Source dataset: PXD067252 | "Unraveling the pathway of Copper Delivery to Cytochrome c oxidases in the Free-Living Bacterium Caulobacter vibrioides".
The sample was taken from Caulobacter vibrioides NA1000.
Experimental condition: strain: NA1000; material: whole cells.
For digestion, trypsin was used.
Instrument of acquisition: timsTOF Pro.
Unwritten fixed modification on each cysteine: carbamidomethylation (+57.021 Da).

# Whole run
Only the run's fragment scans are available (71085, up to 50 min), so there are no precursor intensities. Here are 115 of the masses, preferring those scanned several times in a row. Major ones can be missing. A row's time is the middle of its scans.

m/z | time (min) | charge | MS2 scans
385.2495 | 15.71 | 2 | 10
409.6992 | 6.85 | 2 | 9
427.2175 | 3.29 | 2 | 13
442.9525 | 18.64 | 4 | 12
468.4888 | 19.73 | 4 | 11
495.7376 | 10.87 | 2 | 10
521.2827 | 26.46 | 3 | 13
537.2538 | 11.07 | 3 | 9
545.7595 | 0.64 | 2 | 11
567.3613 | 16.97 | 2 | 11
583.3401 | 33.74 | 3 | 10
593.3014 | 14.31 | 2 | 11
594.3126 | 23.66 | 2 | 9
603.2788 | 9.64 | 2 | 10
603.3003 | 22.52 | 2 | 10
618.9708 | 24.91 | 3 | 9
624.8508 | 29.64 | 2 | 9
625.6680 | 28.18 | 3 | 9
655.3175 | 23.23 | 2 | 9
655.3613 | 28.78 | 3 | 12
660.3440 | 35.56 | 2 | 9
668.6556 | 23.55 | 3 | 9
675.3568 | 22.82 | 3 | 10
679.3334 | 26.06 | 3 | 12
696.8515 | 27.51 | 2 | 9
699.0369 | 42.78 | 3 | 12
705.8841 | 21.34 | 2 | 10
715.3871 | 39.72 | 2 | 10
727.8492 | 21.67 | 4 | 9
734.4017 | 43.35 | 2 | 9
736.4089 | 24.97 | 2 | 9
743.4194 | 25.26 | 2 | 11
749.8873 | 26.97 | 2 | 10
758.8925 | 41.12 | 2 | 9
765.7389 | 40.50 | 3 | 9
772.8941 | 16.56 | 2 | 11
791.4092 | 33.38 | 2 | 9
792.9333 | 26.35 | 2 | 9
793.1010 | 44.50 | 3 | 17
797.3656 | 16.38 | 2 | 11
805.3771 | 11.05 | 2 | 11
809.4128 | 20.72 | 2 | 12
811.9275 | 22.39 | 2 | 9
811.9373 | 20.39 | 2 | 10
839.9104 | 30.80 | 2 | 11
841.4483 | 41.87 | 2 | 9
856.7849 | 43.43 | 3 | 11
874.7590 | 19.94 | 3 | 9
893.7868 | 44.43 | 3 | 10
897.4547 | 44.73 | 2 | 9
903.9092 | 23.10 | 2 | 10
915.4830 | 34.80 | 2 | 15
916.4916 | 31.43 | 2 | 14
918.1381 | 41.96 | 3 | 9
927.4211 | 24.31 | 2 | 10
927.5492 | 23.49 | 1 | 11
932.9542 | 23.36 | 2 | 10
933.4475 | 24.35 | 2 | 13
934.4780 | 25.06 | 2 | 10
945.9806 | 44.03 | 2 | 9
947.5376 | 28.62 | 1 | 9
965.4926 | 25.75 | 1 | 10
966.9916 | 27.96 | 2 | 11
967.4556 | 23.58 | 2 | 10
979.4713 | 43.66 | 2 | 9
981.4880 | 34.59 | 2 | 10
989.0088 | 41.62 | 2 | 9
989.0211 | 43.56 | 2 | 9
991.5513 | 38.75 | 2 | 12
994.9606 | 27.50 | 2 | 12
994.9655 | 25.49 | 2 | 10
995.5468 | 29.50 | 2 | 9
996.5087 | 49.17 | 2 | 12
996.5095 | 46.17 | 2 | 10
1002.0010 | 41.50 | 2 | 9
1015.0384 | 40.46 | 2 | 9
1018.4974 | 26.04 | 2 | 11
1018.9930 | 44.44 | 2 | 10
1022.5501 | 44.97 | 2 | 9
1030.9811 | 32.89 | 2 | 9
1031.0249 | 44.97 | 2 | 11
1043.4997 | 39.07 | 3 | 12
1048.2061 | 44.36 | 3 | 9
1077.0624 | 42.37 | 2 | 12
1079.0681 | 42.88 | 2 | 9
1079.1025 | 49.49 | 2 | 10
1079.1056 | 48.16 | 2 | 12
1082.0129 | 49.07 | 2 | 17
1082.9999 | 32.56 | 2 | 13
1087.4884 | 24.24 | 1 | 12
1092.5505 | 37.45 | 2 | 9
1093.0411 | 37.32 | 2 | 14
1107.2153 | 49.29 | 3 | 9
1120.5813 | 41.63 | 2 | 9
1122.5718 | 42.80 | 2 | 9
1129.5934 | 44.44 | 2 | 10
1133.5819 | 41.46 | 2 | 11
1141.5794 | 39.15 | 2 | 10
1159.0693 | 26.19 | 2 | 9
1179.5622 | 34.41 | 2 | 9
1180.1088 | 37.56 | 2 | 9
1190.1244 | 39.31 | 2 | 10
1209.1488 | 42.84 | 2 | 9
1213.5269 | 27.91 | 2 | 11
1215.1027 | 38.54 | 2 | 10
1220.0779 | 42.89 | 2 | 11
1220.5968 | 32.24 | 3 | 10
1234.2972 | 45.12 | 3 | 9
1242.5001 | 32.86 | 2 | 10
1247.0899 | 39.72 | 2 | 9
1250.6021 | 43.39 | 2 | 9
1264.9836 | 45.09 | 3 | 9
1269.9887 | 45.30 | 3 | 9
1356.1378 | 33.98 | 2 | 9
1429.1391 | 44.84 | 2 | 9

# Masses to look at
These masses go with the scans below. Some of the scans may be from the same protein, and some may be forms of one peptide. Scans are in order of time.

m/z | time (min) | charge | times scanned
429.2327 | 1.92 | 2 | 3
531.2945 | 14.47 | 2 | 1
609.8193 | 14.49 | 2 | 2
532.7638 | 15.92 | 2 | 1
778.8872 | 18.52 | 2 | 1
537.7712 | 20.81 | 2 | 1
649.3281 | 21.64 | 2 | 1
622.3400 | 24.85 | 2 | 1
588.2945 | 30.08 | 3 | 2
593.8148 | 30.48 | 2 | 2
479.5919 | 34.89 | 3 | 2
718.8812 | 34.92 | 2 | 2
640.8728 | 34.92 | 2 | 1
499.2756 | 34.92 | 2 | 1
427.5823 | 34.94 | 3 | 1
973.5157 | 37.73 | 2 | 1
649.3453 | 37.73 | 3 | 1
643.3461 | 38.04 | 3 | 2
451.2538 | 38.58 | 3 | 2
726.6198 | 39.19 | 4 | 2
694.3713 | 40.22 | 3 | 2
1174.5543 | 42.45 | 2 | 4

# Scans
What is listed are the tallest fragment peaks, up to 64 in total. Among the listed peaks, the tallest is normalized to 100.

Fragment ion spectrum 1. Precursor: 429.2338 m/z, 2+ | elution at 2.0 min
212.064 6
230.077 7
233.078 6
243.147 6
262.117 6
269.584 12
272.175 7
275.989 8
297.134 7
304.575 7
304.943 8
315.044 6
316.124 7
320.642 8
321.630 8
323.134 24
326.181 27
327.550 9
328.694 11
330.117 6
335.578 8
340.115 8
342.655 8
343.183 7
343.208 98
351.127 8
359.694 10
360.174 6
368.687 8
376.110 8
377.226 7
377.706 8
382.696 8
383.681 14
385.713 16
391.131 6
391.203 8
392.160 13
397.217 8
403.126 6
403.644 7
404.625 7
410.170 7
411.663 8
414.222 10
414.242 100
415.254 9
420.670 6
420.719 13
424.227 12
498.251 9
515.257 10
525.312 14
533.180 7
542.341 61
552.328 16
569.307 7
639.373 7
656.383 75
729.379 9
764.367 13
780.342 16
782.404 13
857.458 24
Explained peaks: 343.208 = y3 +PAR; 414.242 = y4 +A; 542.341 = y5 +K; 656.383 = y6 +N; 328.694 = y6²⁺; 385.713 = y7²⁺ +N; 316.124 = b3 +SNN; 515.257 = b5 +KA; 326.181 = y3-NH3; 397.217 = y4-NH3; 525.312 = y5-NH3; 420.719 = parent-NH3²⁺; 857.458 = parent
Rank 1: SNNKAPAR, 0.99
Source protein: Bactofilin A BacA (bacA, A0A0H3C8L7)

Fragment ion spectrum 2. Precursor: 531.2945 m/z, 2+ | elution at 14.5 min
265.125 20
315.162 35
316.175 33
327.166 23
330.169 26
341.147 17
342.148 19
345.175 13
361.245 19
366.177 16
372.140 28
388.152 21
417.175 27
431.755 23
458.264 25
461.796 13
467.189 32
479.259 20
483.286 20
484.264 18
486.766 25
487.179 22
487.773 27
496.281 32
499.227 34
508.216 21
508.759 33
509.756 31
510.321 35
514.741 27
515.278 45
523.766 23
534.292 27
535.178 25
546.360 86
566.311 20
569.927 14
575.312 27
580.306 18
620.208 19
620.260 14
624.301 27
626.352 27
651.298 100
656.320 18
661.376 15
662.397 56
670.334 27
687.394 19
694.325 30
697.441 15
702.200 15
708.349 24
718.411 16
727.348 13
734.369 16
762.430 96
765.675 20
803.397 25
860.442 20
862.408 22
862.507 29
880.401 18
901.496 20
Explained peaks: 361.245 = y3 +TLK; 546.360 = y5 +KG; 661.376 = y6 +D; 762.430 = y7 +T; 486.766 = y9-H2O²⁺
Rank 1: AEVTDKGTLK, 0.90
Source protein: Carboxymuconolactone decarboxylase family protein (CCNA_03192, A0A0H3CCL5)

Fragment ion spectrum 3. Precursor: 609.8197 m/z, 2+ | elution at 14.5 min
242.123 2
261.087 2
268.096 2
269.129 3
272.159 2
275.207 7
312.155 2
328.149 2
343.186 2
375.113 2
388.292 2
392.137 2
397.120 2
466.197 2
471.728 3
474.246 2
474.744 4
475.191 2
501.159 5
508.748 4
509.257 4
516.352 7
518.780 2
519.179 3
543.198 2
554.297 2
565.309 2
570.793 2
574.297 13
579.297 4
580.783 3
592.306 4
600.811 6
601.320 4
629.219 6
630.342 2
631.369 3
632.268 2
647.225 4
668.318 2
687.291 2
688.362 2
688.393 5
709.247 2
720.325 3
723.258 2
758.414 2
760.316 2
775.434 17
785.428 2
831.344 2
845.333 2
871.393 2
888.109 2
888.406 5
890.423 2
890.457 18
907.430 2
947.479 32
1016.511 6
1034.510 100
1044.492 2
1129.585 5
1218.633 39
Explained peaks: 275.207 = y2 +KK; 388.292 = y3 +L; 516.352 = y4 +Q; 631.369 = y5 +D; 688.393 = y6 +G; 775.434 = y7 +S; 890.457 = y8 +D; 947.479 = y9 +G; 474.246 = y9²⁺; 1034.510 = y10 +S; 574.297 = y11²⁺ +I; 272.159 = b3 +AIS; 831.344 = b9; 758.414 = y7-NH3; 1016.511 = y10-H2O; 508.748 = y10-H2O²⁺; 1129.585 = y11-H2O; 600.811 = parent-H2O²⁺; 1218.633 = parent; 375.113 = internal-DSGD
Rank 1: AISGDSGDQLKK, 0.99
Source protein: AMP nucleosidase (amn, A0A0H3C461)

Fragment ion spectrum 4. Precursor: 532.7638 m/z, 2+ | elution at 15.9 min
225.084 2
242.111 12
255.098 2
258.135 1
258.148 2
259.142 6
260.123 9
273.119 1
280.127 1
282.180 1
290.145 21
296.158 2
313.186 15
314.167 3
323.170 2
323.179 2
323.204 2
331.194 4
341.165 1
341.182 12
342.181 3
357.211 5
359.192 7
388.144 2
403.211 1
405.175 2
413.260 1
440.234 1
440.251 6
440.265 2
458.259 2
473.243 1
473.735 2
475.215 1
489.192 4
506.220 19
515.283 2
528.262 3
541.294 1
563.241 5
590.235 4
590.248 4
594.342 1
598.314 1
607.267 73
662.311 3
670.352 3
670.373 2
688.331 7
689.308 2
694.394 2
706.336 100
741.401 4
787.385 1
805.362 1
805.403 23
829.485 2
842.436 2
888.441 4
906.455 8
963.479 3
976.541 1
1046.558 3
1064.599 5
Explained peaks: 290.145 = y2 +DR; 405.175 = y3 +D; 506.220 = y4 +T; 607.267 = y5 +T; 706.336 = y6 +V; 805.403 = y7 +V; 403.211 = y7²⁺; 906.455 = y8 +T; 963.479 = y9 +G; 260.123 = b3 +TGT; 359.192 = b4 +V; 458.259 = b5 +V; 273.119 = y2-NH3; 388.144 = y3-NH3; 489.192 = y4-NH3; 590.248 = y5-NH3; 688.331 = y6-H2O; 689.308 = y6-NH3; 787.385 = y7-H2O; 888.441 = y8-H2O; 473.243 = y9-H2O²⁺; 473.735 = y9-NH3²⁺; 242.111 = b3-H2O; 341.182 = b4-H2O; 440.251 = b5-H2O; 541.294 = b6-H2O; 357.211 = internal-GTVV
Rank 1: TGTVVTTDDR, 0.99
Source protein: AMP nucleosidase (amn, A0A0H3C461)

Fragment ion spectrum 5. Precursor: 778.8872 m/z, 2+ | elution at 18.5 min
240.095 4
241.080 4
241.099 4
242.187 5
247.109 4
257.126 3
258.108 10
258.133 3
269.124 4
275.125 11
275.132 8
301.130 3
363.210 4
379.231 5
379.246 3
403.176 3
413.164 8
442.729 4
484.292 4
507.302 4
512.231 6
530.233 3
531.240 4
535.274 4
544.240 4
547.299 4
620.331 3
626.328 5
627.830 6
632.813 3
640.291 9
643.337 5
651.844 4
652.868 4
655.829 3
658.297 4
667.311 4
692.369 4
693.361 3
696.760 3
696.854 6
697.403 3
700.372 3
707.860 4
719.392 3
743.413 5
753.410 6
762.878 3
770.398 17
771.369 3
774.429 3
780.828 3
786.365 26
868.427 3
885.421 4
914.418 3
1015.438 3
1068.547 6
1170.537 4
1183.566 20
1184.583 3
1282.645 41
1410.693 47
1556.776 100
Explained peaks: 275.132 = y2 +QQ; 786.365 = y7; 914.418 = y9 +GA; 658.297 = y12²⁺ +HYT; 242.187 = b2 +LK; 379.246 = b3 +H; 700.372 = b6 +YTG; 1068.547 = b10; 1183.566 = b11 +D; 1282.645 = b12 +V; 1410.693 = b13 +Q; 258.108 = y2-NH3; 626.328 = b5-NH3; 753.410 = b7-H2O; 632.813 = b12-H2O²⁺; 696.854 = b13-H2O²⁺; 413.164 = internal-PAED; 512.231 = internal-PAEDV; 640.291 = internal-PAEDVQ
Rank 1: LKHYTGAPAEDVQQ, 0.99
Source protein: AMP nucleosidase (amn, A0A0H3C461)

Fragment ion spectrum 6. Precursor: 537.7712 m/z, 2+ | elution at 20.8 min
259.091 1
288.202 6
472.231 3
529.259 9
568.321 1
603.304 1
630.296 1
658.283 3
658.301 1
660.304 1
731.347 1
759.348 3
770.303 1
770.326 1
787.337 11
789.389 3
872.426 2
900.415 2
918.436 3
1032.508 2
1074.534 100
Explained peaks: 288.202 = y2 +IR; 603.304 = y5 +GEE; 789.389 = y6 +W; 918.436 = y7 +E; 472.231 = b3 +REW; 529.259 = b4 +G; 658.301 = b5 +E; 787.337 = b6 +E; 900.415 = b7 +I; 770.303 = b6-NH3; 630.296 = a5; 872.426 = a7; 1074.534 = parent
Rank 1: REWGEEIR, 0.99
Source protein: 3-polyprenyl-4-hydroxybenzoate decarboxylase (CCNA_00315, A0A0H3C3A6)

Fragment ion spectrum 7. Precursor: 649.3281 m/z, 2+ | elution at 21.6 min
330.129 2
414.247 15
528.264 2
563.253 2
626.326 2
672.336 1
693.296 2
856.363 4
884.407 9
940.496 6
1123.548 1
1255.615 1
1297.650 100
Explained peaks: 414.247 = y4; 626.326 = y6 +PD; 940.496 = y9 +GTR; 528.264 = y10²⁺ +D; 672.336 = b6; 884.407 = b8 +PD; 1123.548 = b11 +PAA; 1297.650 = parent
Rank 1: LEDGTRPDPAAR, 0.90
Source protein: AMP nucleosidase (amn, A0A0H3C461)

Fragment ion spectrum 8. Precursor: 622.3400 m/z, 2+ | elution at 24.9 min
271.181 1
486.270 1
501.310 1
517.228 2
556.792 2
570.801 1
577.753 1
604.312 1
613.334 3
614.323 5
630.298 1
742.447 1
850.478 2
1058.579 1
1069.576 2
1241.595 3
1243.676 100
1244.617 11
Explained peaks: 501.310 = y5; 742.447 = y7 +QI; 1069.576 = b10; 271.181 = y2-NH3; 613.334 = parent-H2O²⁺; 1243.676 = parent
Rank 1: RTDEQIAAALR, 0.90
Source protein: ABC-2 type transport system permease protein (CCNA_00880, A0A0H3C6Q8)

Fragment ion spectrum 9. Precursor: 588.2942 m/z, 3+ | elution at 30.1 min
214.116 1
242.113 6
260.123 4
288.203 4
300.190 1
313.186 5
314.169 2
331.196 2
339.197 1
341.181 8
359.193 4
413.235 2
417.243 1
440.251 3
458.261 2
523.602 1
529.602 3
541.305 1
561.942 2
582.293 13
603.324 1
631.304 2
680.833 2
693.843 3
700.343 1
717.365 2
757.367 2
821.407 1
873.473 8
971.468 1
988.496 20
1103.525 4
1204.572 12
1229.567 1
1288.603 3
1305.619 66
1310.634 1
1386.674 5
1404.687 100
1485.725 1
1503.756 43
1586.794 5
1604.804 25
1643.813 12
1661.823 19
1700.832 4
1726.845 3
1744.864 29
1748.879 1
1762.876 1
Against scan 4, this peptide measures about 698.35 Da heavier. The peaks in common include scan 4's b3, b4 and b5. Shifted by that mass: scan 4's y2 to 988.496 (y7 here), y3 to 1103.525 (y8 here), y4 to 1204.572 (y9 here), y5 to 1305.619 (y10 here), y6 to 1404.687 (y11 here).
Explained peaks: 288.203 = y2 +LR; 417.243 = y3 +E; 603.324 = y4 +W; 717.365 = y5 +N; 873.473 = y6 +R; 988.496 = y7 +D; 1103.525 = y8 +D; 1204.572 = y9 +T; 1305.619 = y10 +T; 1404.687 = y11 +V; 1503.756 = y12 +V; 1604.804 = y13 +T; 1661.823 = y14 +G; 260.123 = b3 +TGT; 359.193 = b4 +V; 458.261 = b5 +V; 700.343 = y5-NH3; 971.468 = y7-NH3; 1288.603 = y10-NH3; 1386.674 = y11-H2O; 693.843 = y11-H2O²⁺; 1586.794 = y13-H2O; 1643.813 = y14-H2O; 242.113 = b3-H2O; 341.181 = b4-H2O; 440.251 = b5-H2O; 757.367 = b8-H2O; 331.196 = a4; 582.293 = parent-H2O³⁺; 1762.876 = parent; 300.190 = internal-TVV
Rank 1: TGTVVTTDDRNWELR, 0.99
Source protein: AMP nucleosidase (amn, A0A0H3C461)

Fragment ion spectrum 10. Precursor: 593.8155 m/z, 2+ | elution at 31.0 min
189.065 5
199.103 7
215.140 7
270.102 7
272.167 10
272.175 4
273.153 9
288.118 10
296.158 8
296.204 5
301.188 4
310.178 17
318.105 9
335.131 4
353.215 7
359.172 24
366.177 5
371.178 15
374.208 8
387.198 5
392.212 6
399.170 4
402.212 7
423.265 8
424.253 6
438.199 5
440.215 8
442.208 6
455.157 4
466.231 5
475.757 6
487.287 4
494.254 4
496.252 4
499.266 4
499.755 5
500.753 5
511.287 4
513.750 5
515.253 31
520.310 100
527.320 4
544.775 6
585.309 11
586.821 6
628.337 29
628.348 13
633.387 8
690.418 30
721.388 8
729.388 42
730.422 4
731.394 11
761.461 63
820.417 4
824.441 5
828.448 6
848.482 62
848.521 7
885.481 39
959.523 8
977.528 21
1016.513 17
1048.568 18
Explained peaks: 272.175 = y2 +PR; 515.253 = y5 +GGE; 628.337 = y6 +L; 828.448 = y8 +VT; 885.481 = y9 +G; 1016.513 = y10 +M; 359.172 = b4; 729.388 = b8; 440.215 = y4-H2O; 499.755 = y10-H2O²⁺; 585.309 = parent-NH3²⁺
Rank 1: VAMGVTLGGEPR, 0.99
Source protein: 3-polyprenyl-4-hydroxybenzoate decarboxylase (CCNA_00315, A0A0H3C3A6)

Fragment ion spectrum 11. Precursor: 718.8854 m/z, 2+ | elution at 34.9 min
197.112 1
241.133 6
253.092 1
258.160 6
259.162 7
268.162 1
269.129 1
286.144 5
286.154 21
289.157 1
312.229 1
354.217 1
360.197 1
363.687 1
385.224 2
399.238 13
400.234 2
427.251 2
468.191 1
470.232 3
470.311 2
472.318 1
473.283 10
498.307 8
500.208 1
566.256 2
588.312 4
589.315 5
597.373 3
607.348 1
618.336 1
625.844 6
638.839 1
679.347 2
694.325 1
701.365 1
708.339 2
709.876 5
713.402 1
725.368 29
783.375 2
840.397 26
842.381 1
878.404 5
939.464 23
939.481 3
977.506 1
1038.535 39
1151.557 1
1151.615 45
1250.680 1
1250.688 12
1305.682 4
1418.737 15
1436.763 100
Explained peaks: 360.197 = y3 +NAR; 473.283 = y4 +I; 588.312 = y5 +D; 725.368 = y6 +H; 840.397 = y7 +D; 939.464 = y8 +V; 470.232 = y8²⁺; 1038.535 = y9 +V; 1151.615 = y10 +I; 1250.688 = y11 +V; 625.844 = y11²⁺; 286.154 = b2 +WV; 399.238 = b3 +I; 498.307 = b4 +V; 597.373 = b5 +V; 708.339 = y6-NH3; 258.160 = a2; 470.311 = a4; 709.876 = parent-H2O²⁺; 1436.763 = parent; 253.092 = internal-DH; 312.229 = internal-VIV; 427.251 = internal-IVVD
Rank 1: WVIVVDHDINAR, 0.99
Source protein: 3-polyprenyl-4-hydroxybenzoate decarboxylase (CCNA_00315, A0A0H3C3A6)

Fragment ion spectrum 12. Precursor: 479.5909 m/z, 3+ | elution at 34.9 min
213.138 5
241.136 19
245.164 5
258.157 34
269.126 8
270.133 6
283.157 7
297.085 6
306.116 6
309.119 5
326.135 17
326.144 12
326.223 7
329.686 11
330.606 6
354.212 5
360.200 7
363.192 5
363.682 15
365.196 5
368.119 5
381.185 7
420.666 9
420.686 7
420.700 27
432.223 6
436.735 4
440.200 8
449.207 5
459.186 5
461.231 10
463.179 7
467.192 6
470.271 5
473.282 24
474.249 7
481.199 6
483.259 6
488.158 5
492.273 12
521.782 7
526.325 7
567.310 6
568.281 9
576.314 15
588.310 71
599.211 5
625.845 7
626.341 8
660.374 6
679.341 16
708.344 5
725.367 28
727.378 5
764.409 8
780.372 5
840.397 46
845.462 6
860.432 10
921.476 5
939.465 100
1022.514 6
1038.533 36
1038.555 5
The same neutral mass as scan 11, at another charge and at about the same time. The peaks in common include scan 11's y3, y4, y5, y6, y7, y8, y9 and y11²⁺.
Explained peaks: 360.200 = y3 +NAR; 473.282 = y4 +I; 588.310 = y5 +D; 725.367 = y6 +H; 363.192 = y6²⁺; 840.397 = y7 +D; 420.700 = y7²⁺; 939.465 = y8 +V; 1038.533 = y9 +V; 576.314 = y10²⁺ +I; 625.845 = y11²⁺ +V; 708.344 = y6-NH3; 461.231 = y8-H2O²⁺; 567.310 = y10-H2O²⁺; 258.157 = a2; 368.119 = internal-DHD; 467.192 = internal-VDHD; 626.341 = y11²⁺ M+1
Rank 1: WVIVVDHDINAR, 0.99
Source protein: 3-polyprenyl-4-hydroxybenzoate decarboxylase (CCNA_00315, A0A0H3C3A6)

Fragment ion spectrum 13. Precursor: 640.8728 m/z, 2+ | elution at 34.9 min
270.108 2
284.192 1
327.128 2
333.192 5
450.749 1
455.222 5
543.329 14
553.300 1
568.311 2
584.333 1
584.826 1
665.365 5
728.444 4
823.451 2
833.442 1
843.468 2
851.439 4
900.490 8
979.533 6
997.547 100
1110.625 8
Explained peaks: 333.192 = y2 +WK; 543.329 = y4 +PI; 728.444 = y6 +GK; 843.468 = y7 +D; 900.490 = y8 +G; 450.749 = y8²⁺; 997.547 = y9 +P; 1110.625 = y10 +L; 584.333 = y11²⁺ +G; 284.192 = b3 +LGL; 553.300 = b6 +PGD; 979.533 = y9-H2O; 270.108 = internal-PGD; 327.128 = internal-PGDG; 455.222 = internal-PGDGK
Rank 1: LGLPGDGKPIWK, 0.99
Source protein: 3-polyprenyl-4-hydroxybenzoate decarboxylase (CCNA_00315, A0A0H3C3A6)

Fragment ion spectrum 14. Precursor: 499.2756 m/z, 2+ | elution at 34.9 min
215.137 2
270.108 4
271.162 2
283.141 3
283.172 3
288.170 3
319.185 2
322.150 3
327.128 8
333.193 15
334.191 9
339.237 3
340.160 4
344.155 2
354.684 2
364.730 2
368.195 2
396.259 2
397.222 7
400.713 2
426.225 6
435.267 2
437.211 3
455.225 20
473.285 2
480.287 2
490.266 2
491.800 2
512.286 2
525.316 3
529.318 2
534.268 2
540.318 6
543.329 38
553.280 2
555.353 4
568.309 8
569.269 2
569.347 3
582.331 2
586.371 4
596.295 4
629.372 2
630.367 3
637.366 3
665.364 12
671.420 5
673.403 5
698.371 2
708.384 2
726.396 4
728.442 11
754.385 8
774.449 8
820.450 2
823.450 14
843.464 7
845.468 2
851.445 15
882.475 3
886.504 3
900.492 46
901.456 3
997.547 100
Compared with scan 13, the neutral mass is about 283.19 Da lighter. Shared peaks include that scan's y2, y4, y6, y7 and y8. Shifted by that mass: scan 13's b6 to 270.108 (b3 here).
Explained peaks: 333.193 = y2 +WK; 543.329 = y4 +PI; 671.420 = y5 +K; 728.442 = y6 +G; 364.730 = y6²⁺; 843.464 = y7 +D; 900.492 = y8 +G; 270.108 = b3 +PGD; 327.128 = b4 +G; 455.225 = b5 +K; 665.364 = b7 +PI; 851.445 = b8 +W; 426.225 = b8²⁺; 525.316 = y4-H2O; 882.475 = y8-H2O; 437.211 = b5-H2O; 534.268 = b6-H2O; 637.366 = a7; 823.450 = a8; 490.266 = parent-H2O²⁺; 997.547 = parent; 339.237 = internal-KPI; 396.259 = internal-GKPI; 397.222 = internal-PIW
Rank 1: PGDGKPIWK, 0.99
Source protein: 3-polyprenyl-4-hydroxybenzoate decarboxylase (CCNA_00315, A0A0H3C3A6)

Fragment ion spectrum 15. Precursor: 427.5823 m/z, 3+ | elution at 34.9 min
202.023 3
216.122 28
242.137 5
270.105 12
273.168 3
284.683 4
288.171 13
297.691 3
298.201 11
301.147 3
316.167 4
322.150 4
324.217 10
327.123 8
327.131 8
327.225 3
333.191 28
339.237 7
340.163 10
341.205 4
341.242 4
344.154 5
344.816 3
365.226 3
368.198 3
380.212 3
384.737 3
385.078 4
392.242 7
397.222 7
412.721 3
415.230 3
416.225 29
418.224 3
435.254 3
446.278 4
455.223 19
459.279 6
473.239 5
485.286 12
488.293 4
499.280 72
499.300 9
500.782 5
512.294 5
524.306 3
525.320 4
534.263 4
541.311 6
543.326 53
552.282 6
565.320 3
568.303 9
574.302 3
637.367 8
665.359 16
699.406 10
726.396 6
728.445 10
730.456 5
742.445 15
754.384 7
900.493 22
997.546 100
Same neutral mass as scan 13, in a different charge state and at about the same time. Recurring here: that scan's y2, y4, y6, y8 and y9.
Explained peaks: 333.191 = y2 +WK; 446.278 = y3 +I; 543.326 = y4 +P; 728.445 = y6 +GK; 900.493 = y8 +GD; 997.546 = y9 +P; 499.280 = y9²⁺; 316.167 = y2-NH3; 525.320 = y4-H2O; 327.131 = internal-PGDG; 339.237 = internal-KPI; 397.222 = internal-PIW; 455.223 = internal-PGDGK
Rank 1: LGLPGDGKPIWK, 0.99
Source protein: 3-polyprenyl-4-hydroxybenzoate decarboxylase (CCNA_00315, A0A0H3C3A6)

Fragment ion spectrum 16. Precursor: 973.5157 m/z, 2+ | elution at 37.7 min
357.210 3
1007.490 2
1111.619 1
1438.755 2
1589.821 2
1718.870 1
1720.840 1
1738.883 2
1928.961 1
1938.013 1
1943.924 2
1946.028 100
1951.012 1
Explained peaks: 1007.490 = y8; 1589.821 = y14; 1718.870 = y15 +E; 357.210 = b3 +VKE; 1946.028 = parent
Rank 1: VKEPVSSVLEMTEIQTR, 0.60
Source protein: 3-polyprenyl-4-hydroxybenzoate decarboxylase (CCNA_00315, A0A0H3C3A6), if the peptide is right

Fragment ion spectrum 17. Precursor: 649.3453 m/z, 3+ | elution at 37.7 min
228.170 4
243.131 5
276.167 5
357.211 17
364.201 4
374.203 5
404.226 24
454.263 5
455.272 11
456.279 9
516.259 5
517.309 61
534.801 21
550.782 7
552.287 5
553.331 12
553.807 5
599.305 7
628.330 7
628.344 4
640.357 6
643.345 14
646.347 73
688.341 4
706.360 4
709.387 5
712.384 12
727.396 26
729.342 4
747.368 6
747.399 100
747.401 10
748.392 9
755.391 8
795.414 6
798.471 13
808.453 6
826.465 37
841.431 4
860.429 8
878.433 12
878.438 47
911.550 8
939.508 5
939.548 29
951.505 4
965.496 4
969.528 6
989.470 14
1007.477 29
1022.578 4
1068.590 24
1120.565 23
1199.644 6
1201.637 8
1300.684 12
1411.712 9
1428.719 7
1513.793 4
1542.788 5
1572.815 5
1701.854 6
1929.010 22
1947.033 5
Explained peaks: 276.167 = y2 +TR; 404.226 = y3 +Q; 517.309 = y4 +I; 646.347 = y5 +E; 747.399 = y6 +T; 374.203 = y6²⁺; 878.438 = y7 +M; 1007.477 = y8 +E; 1120.565 = y9 +L; 795.414 = y14²⁺; 228.170 = b2 +VK; 357.211 = b3 +E; 454.263 = b4 +P; 553.331 = b5 +V; 640.357 = b6 +S; 727.396 = b7 +S; 364.201 = b7²⁺; 826.465 = b8 +V; 939.548 = b9 +L; 1068.590 = b10 +E; 534.801 = b10²⁺; 1199.644 = b11 +M; 1300.684 = b12 +T; 1542.788 = b14 +EI; 628.344 = y5-H2O; 860.429 = y7-H2O; 989.470 = y8-H2O; 1201.637 = y10-H2O; 688.341 = y12-H2O²⁺; 1701.854 = y15-NH3; 709.387 = b7-H2O; 808.453 = b8-H2O; 1411.712 = b13-H2O; 706.360 = b13-H2O²⁺; 798.471 = a8; 911.550 = a9; 643.345 = parent-H2O³⁺
Rank 1: VKEPVSSVLEMTEIQTR, 0.99
Source protein: 3-polyprenyl-4-hydroxybenzoate decarboxylase (CCNA_00315, A0A0H3C3A6)

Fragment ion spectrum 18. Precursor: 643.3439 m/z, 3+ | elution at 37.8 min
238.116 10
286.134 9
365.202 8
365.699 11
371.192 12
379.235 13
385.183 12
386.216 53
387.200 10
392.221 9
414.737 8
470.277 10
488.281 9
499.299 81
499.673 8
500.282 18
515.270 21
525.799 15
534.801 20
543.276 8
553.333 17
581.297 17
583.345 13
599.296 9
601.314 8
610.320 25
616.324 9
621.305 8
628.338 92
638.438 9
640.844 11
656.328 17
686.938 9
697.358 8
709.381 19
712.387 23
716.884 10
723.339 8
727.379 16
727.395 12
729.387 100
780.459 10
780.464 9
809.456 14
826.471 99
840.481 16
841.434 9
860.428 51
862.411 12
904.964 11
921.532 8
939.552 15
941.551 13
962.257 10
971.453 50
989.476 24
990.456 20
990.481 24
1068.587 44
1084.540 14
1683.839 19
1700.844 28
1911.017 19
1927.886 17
Relative to scan 17, this peptide measures about 18.00 Da lighter. Recurring here: that scan's b5, b7, b8, b9, b10 and b10²⁺. Shifted by that mass, divided by the ion's charge: that scan's y3 to 386.216, y4 to 499.299, y5 to 628.338, y6 to 729.387, y6²⁺ to 365.202.
Explained peaks: 386.216 = y3 +QT(-18.01)R; 499.299 = y4 +I; 628.338 = y5 +E; 729.387 = y6 +T; 365.202 = y6²⁺; 860.428 = y7 +M; 989.476 = y8 +E; 601.314 = y10²⁺ +VL; 1700.844 = y15; 553.333 = b5; 727.395 = b7 +SS; 826.471 = b8 +V; 939.552 = b9 +L; 470.277 = b9²⁺; 1068.587 = b10 +E; 534.801 = b10²⁺; 610.320 = y5-H2O; 971.453 = y8-H2O; 1084.540 = y9-H2O; 543.276 = y9-NH3²⁺; 1683.839 = y15-NH3; 709.381 = b7-H2O; 921.532 = b9-H2O; 525.799 = b10-H2O²⁺; 371.192 = internal-EIQ; 583.345 = internal-PVSSVL; 990.481 = y8 M+1
Rank 1: VKEPVSSVLEMTEIQT(-18.01)R, 0.80
Source protein: 3-polyprenyl-4-hydroxybenzoate decarboxylase (CCNA_00315, A0A0H3C3A6), if the peptide is right

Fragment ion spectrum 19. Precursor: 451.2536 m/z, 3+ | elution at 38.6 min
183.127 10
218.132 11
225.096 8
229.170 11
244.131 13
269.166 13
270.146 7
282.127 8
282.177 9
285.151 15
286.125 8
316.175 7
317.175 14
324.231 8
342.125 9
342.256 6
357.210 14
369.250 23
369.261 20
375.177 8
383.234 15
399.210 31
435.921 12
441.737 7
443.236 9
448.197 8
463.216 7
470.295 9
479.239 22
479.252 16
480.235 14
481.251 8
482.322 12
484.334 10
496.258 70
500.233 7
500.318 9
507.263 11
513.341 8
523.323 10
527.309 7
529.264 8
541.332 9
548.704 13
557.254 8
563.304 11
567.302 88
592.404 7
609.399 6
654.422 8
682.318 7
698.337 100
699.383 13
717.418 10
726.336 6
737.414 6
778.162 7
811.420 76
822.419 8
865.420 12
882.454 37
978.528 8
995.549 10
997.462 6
Explained peaks: 399.210 = y3 +SHR; 496.258 = y4 +P; 567.302 = y5 +A; 698.337 = y6 +M; 811.420 = y7 +L; 882.454 = y8 +A; 441.737 = y8²⁺; 995.549 = y9 +L; 244.131 = b3 +TAA; 357.210 = b4 +L; 470.295 = b5 +L; 541.332 = b6 +A; 654.422 = b7 +L; 479.239 = y4-NH3; 865.420 = y8-NH3; 978.528 = y9-NH3; 523.323 = b6-H2O; 513.341 = a6; 225.096 = internal-SH; 369.250 = internal-AALL
Rank 1: TAALLALMAPSHR, 0.99
Source protein: DNA (cytosine-5-)-methyltransferase (CCNA_03741, A0A0H3CFS9)

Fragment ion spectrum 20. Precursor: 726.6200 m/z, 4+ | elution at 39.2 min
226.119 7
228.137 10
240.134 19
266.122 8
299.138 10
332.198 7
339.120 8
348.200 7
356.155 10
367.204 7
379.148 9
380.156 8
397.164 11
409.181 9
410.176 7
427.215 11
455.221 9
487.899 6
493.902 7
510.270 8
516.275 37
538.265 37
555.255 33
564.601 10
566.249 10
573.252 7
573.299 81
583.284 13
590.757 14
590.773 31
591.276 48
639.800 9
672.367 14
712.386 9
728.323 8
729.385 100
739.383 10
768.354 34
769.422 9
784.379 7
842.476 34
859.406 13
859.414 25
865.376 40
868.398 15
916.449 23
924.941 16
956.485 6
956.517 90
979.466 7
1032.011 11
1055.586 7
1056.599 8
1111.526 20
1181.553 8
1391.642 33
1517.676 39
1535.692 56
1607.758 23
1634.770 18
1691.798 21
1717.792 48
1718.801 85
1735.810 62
Explained peaks: 332.198 = y3 +NAK; 516.275 = y5 +PS; 573.299 = y6 +G; 672.367 = y7 +V; 729.385 = y8 +G; 842.476 = y9 +I; 956.517 = y10 +N; 1055.586 = y11 +V; 266.122 = b2 +HQ; 397.164 = b3 +M; 728.323 = b6 +PAY; 865.376 = b7 +H; 555.255 = b9²⁺ +LM; 590.773 = b10²⁺ +A; 1391.642 = b13 +PGG; 1535.692 = b15 +SG; 768.354 = b15²⁺; 1634.770 = b16 +V; 1735.810 = b17 +T; 868.398 = b17²⁺; 924.941 = b18²⁺ +L; 379.148 = b3-H2O; 356.155 = b6-NH3²⁺; 1517.676 = b15-H2O; 1717.792 = b17-H2O; 1718.801 = b17-NH3; 859.406 = b17-H2O²⁺; 916.449 = b18-NH3²⁺; 226.119 = internal-APG; 228.137 = internal-NI
Rank 1: HQMPAYHLMAPGGSGVTLVNIGVGPSNAK, 0.99
Source protein: AMP nucleosidase (amn, A0A0H3C461)

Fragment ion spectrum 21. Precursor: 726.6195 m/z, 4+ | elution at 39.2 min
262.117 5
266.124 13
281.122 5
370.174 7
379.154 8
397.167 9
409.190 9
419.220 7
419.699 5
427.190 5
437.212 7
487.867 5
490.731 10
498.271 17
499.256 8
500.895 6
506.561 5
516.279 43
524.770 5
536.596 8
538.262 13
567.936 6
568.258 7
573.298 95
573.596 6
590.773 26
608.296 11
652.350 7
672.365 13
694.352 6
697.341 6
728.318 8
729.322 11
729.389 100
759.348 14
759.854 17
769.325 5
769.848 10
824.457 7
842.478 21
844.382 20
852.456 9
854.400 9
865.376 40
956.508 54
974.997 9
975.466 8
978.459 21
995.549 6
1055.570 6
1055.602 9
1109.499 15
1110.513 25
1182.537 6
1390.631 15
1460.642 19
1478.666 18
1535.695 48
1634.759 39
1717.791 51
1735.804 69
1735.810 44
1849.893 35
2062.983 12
Same precursor as scan 20 and at about the same time. Shared peaks include scan 20's b17, y5, y6, y7, y8, y9, y10 and y11.
Explained peaks: 419.220 = y4; 516.279 = y5 +P; 573.298 = y6 +G; 672.365 = y7 +V; 729.389 = y8 +G; 842.478 = y9 +I; 956.508 = y10 +N; 1055.570 = y11 +V; 266.124 = b2 +HQ; 397.167 = b3 +M; 728.318 = b6 +PAY; 865.376 = b7 +H; 978.459 = b8 +L; 1109.499 = b9 +M; 590.773 = b10²⁺ +A; 1478.666 = b14; 1535.695 = b15 +G; 1634.759 = b16 +V; 1735.804 = b17 +T; 498.271 = y5-H2O; 499.256 = y5-NH3; 824.457 = y9-H2O; 379.154 = b3-H2O; 1460.642 = b14-H2O; 759.348 = b15-H2O²⁺; 1717.791 = b17-H2O; 370.174 = internal-PSNA; 759.854 = b15-H2O²⁺ M+1
Rank 1: HQMPAYHLMAPGGSGVTLVNIGVGPSNAK, 0.99
Source protein: AMP nucleosidase (amn, A0A0H3C461)

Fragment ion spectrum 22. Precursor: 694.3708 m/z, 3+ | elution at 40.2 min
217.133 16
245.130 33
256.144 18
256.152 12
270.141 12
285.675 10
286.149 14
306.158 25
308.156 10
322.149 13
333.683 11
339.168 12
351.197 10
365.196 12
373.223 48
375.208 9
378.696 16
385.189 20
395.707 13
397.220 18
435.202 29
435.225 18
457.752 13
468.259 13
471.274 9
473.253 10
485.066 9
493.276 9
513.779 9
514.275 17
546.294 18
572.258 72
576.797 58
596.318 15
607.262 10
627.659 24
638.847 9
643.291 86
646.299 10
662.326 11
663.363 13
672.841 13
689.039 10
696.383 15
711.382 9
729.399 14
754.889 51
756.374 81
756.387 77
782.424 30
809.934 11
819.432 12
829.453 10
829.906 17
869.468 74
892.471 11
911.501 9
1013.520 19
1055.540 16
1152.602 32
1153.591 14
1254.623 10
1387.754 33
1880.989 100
Explained peaks: 306.158 = y2 +MR; 435.202 = y3 +E; 572.258 = y4 +H; 643.291 = y5 +A; 322.149 = y5²⁺; 756.387 = y6 +L; 378.696 = y6²⁺; 869.468 = y7 +L; 1055.540 = y8 +W; 1152.602 = y9 +P; 576.797 = y9²⁺; 754.889 = y13²⁺; 892.471 = y15²⁺ +FK; 1880.989 = y16 +P; 513.779 = b10²⁺; 663.363 = b12²⁺ +WL; 662.326 = y11-NH3²⁺; 809.934 = y14-H2O²⁺; 911.501 = b9-H2O; 711.382 = b13-NH3²⁺; 217.133 = internal-PF-CO; 245.130 = internal-PF; 373.223 = internal-PFK; 397.220 = internal-PWL
Rank 1: SLPFKPASTPWLLAHEMR, 0.99
Source protein: ABC-2 type transport system permease protein (CCNA_00880, A0A0H3C6Q8)

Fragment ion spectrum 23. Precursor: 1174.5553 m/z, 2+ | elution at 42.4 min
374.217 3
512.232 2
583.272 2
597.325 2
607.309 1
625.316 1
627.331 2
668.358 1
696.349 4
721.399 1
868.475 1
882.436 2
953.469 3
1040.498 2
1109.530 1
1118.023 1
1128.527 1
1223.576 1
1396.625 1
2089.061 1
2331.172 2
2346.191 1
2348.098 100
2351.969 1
Explained peaks: 374.217 = y4; 721.399 = y7 +FSL; 1118.023 = y21²⁺; 512.232 = b5; 625.316 = b6 +L; 696.349 = b7 +A; 882.436 = b8 +W; 953.469 = b9 +A; 1040.498 = b10 +S; 607.309 = b6-H2O; 1109.530 = b11-H2O; 597.325 = a6; 668.358 = a7; 2348.098 = parent
Rank 1: LPDADLAWASSPCQDFSLAGAR, 0.90
Source protein: DNA (cytosine-5-)-methyltransferase (CCNA_03741, A0A0H3CFS9)

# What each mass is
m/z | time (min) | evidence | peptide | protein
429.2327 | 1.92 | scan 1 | SNNKAPAR | bacA
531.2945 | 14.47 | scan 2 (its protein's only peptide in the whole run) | AEVTDKGTLK | Carboxymuconolactone decarboxylase family protein (A0A0H3CCL5) (rests on one peptide)
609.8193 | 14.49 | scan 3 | AISGDSGDQLKK | amn
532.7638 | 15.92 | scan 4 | TGTVVTTDDR | amn
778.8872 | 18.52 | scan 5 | LKHYTGAPAEDVQQ | amn
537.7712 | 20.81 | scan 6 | REWGEEIR | 3-polyprenyl-4-hydroxybenzoate decarboxylase (A0A0H3C3A6)
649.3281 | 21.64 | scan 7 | LEDGTRPDPAAR | amn
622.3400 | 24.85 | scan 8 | RTDEQIAAALR | ABC-2 type transport system permease protein (A0A0H3C6Q8)
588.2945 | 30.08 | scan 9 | TGTVVTTDDRNWELR | amn
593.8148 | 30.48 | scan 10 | VAMGVTLGGEPR | 3-polyprenyl-4-hydroxybenzoate decarboxylase (A0A0H3C3A6)
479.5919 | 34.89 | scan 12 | WVIVVDHDINAR | 3-polyprenyl-4-hydroxybenzoate decarboxylase (A0A0H3C3A6)
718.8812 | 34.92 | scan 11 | WVIVVDHDINAR | 3-polyprenyl-4-hydroxybenzoate decarboxylase (A0A0H3C3A6)
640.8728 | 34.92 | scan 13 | LGLPGDGKPIWK | 3-polyprenyl-4-hydroxybenzoate decarboxylase (A0A0H3C3A6)
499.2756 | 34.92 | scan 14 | PGDGKPIWK | 3-polyprenyl-4-hydroxybenzoate decarboxylase (A0A0H3C3A6)
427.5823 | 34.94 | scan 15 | LGLPGDGKPIWK | 3-polyprenyl-4-hydroxybenzoate decarboxylase (A0A0H3C3A6)
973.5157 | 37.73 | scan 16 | VKEPVSSVLEMTEIQTR (uncertain) | 3-polyprenyl-4-hydroxybenzoate decarboxylase (A0A0H3C3A6), if the peptide is right
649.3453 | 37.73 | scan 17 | VKEPVSSVLEMTEIQTR | 3-polyprenyl-4-hydroxybenzoate decarboxylase (A0A0H3C3A6)
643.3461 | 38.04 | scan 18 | VKEPVSSVLEMTEIQT(-18.01)R (uncertain) | 3-polyprenyl-4-hydroxybenzoate decarboxylase (A0A0H3C3A6), if the peptide is right
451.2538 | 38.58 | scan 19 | TAALLALMAPSHR | DNA (cytosine-5-)-methyltransferase (A0A0H3CFS9)
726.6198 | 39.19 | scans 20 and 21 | HQMPAYHLMAPGGSGVTLVNIGVGPSNAK | amn
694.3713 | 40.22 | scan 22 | SLPFKPASTPWLLAHEMR | ABC-2 type transport system permease protein (A0A0H3C6Q8)
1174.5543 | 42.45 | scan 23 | LPDADLAWASSPCQDFSLAGAR | DNA (cytosine-5-)-methyltransferase (A0A0H3CFS9)

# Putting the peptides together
- Scans 3, 4, 5, 7, 9, 20 and 21: 6 peptides of AMP nucleosidase (amn, A0A0H3C461). These scans cover residues 33-44, 186-199, 258-286, 357-368 and 372-386 of its 484 residues.
- Scans 6, 10, 11, 12, 13, 14, 15 and 17: 6 peptides of 3-polyprenyl-4-hydroxybenzoate decarboxylase (CCNA_00315, A0A0H3C3A6). These scans cover residues 22-38, 75-86, 407-418, 475-482 and 498-509 of its 509 residues. Scans 16 and 18 may belong here too.
- Scans 8 and 22: 2 peptides of ABC-2 type transport system permease protein (CCNA_00880, A0A0H3C6Q8). These scans cover residues 2-19 and 502-512 of its 519 residues.
- Scans 19 and 23: 2 peptides of DNA (cytosine-5-)-methyltransferase (CCNA_03741, A0A0H3CFS9). These scans cover residues 67-88 and 239-251 of its 374 residues.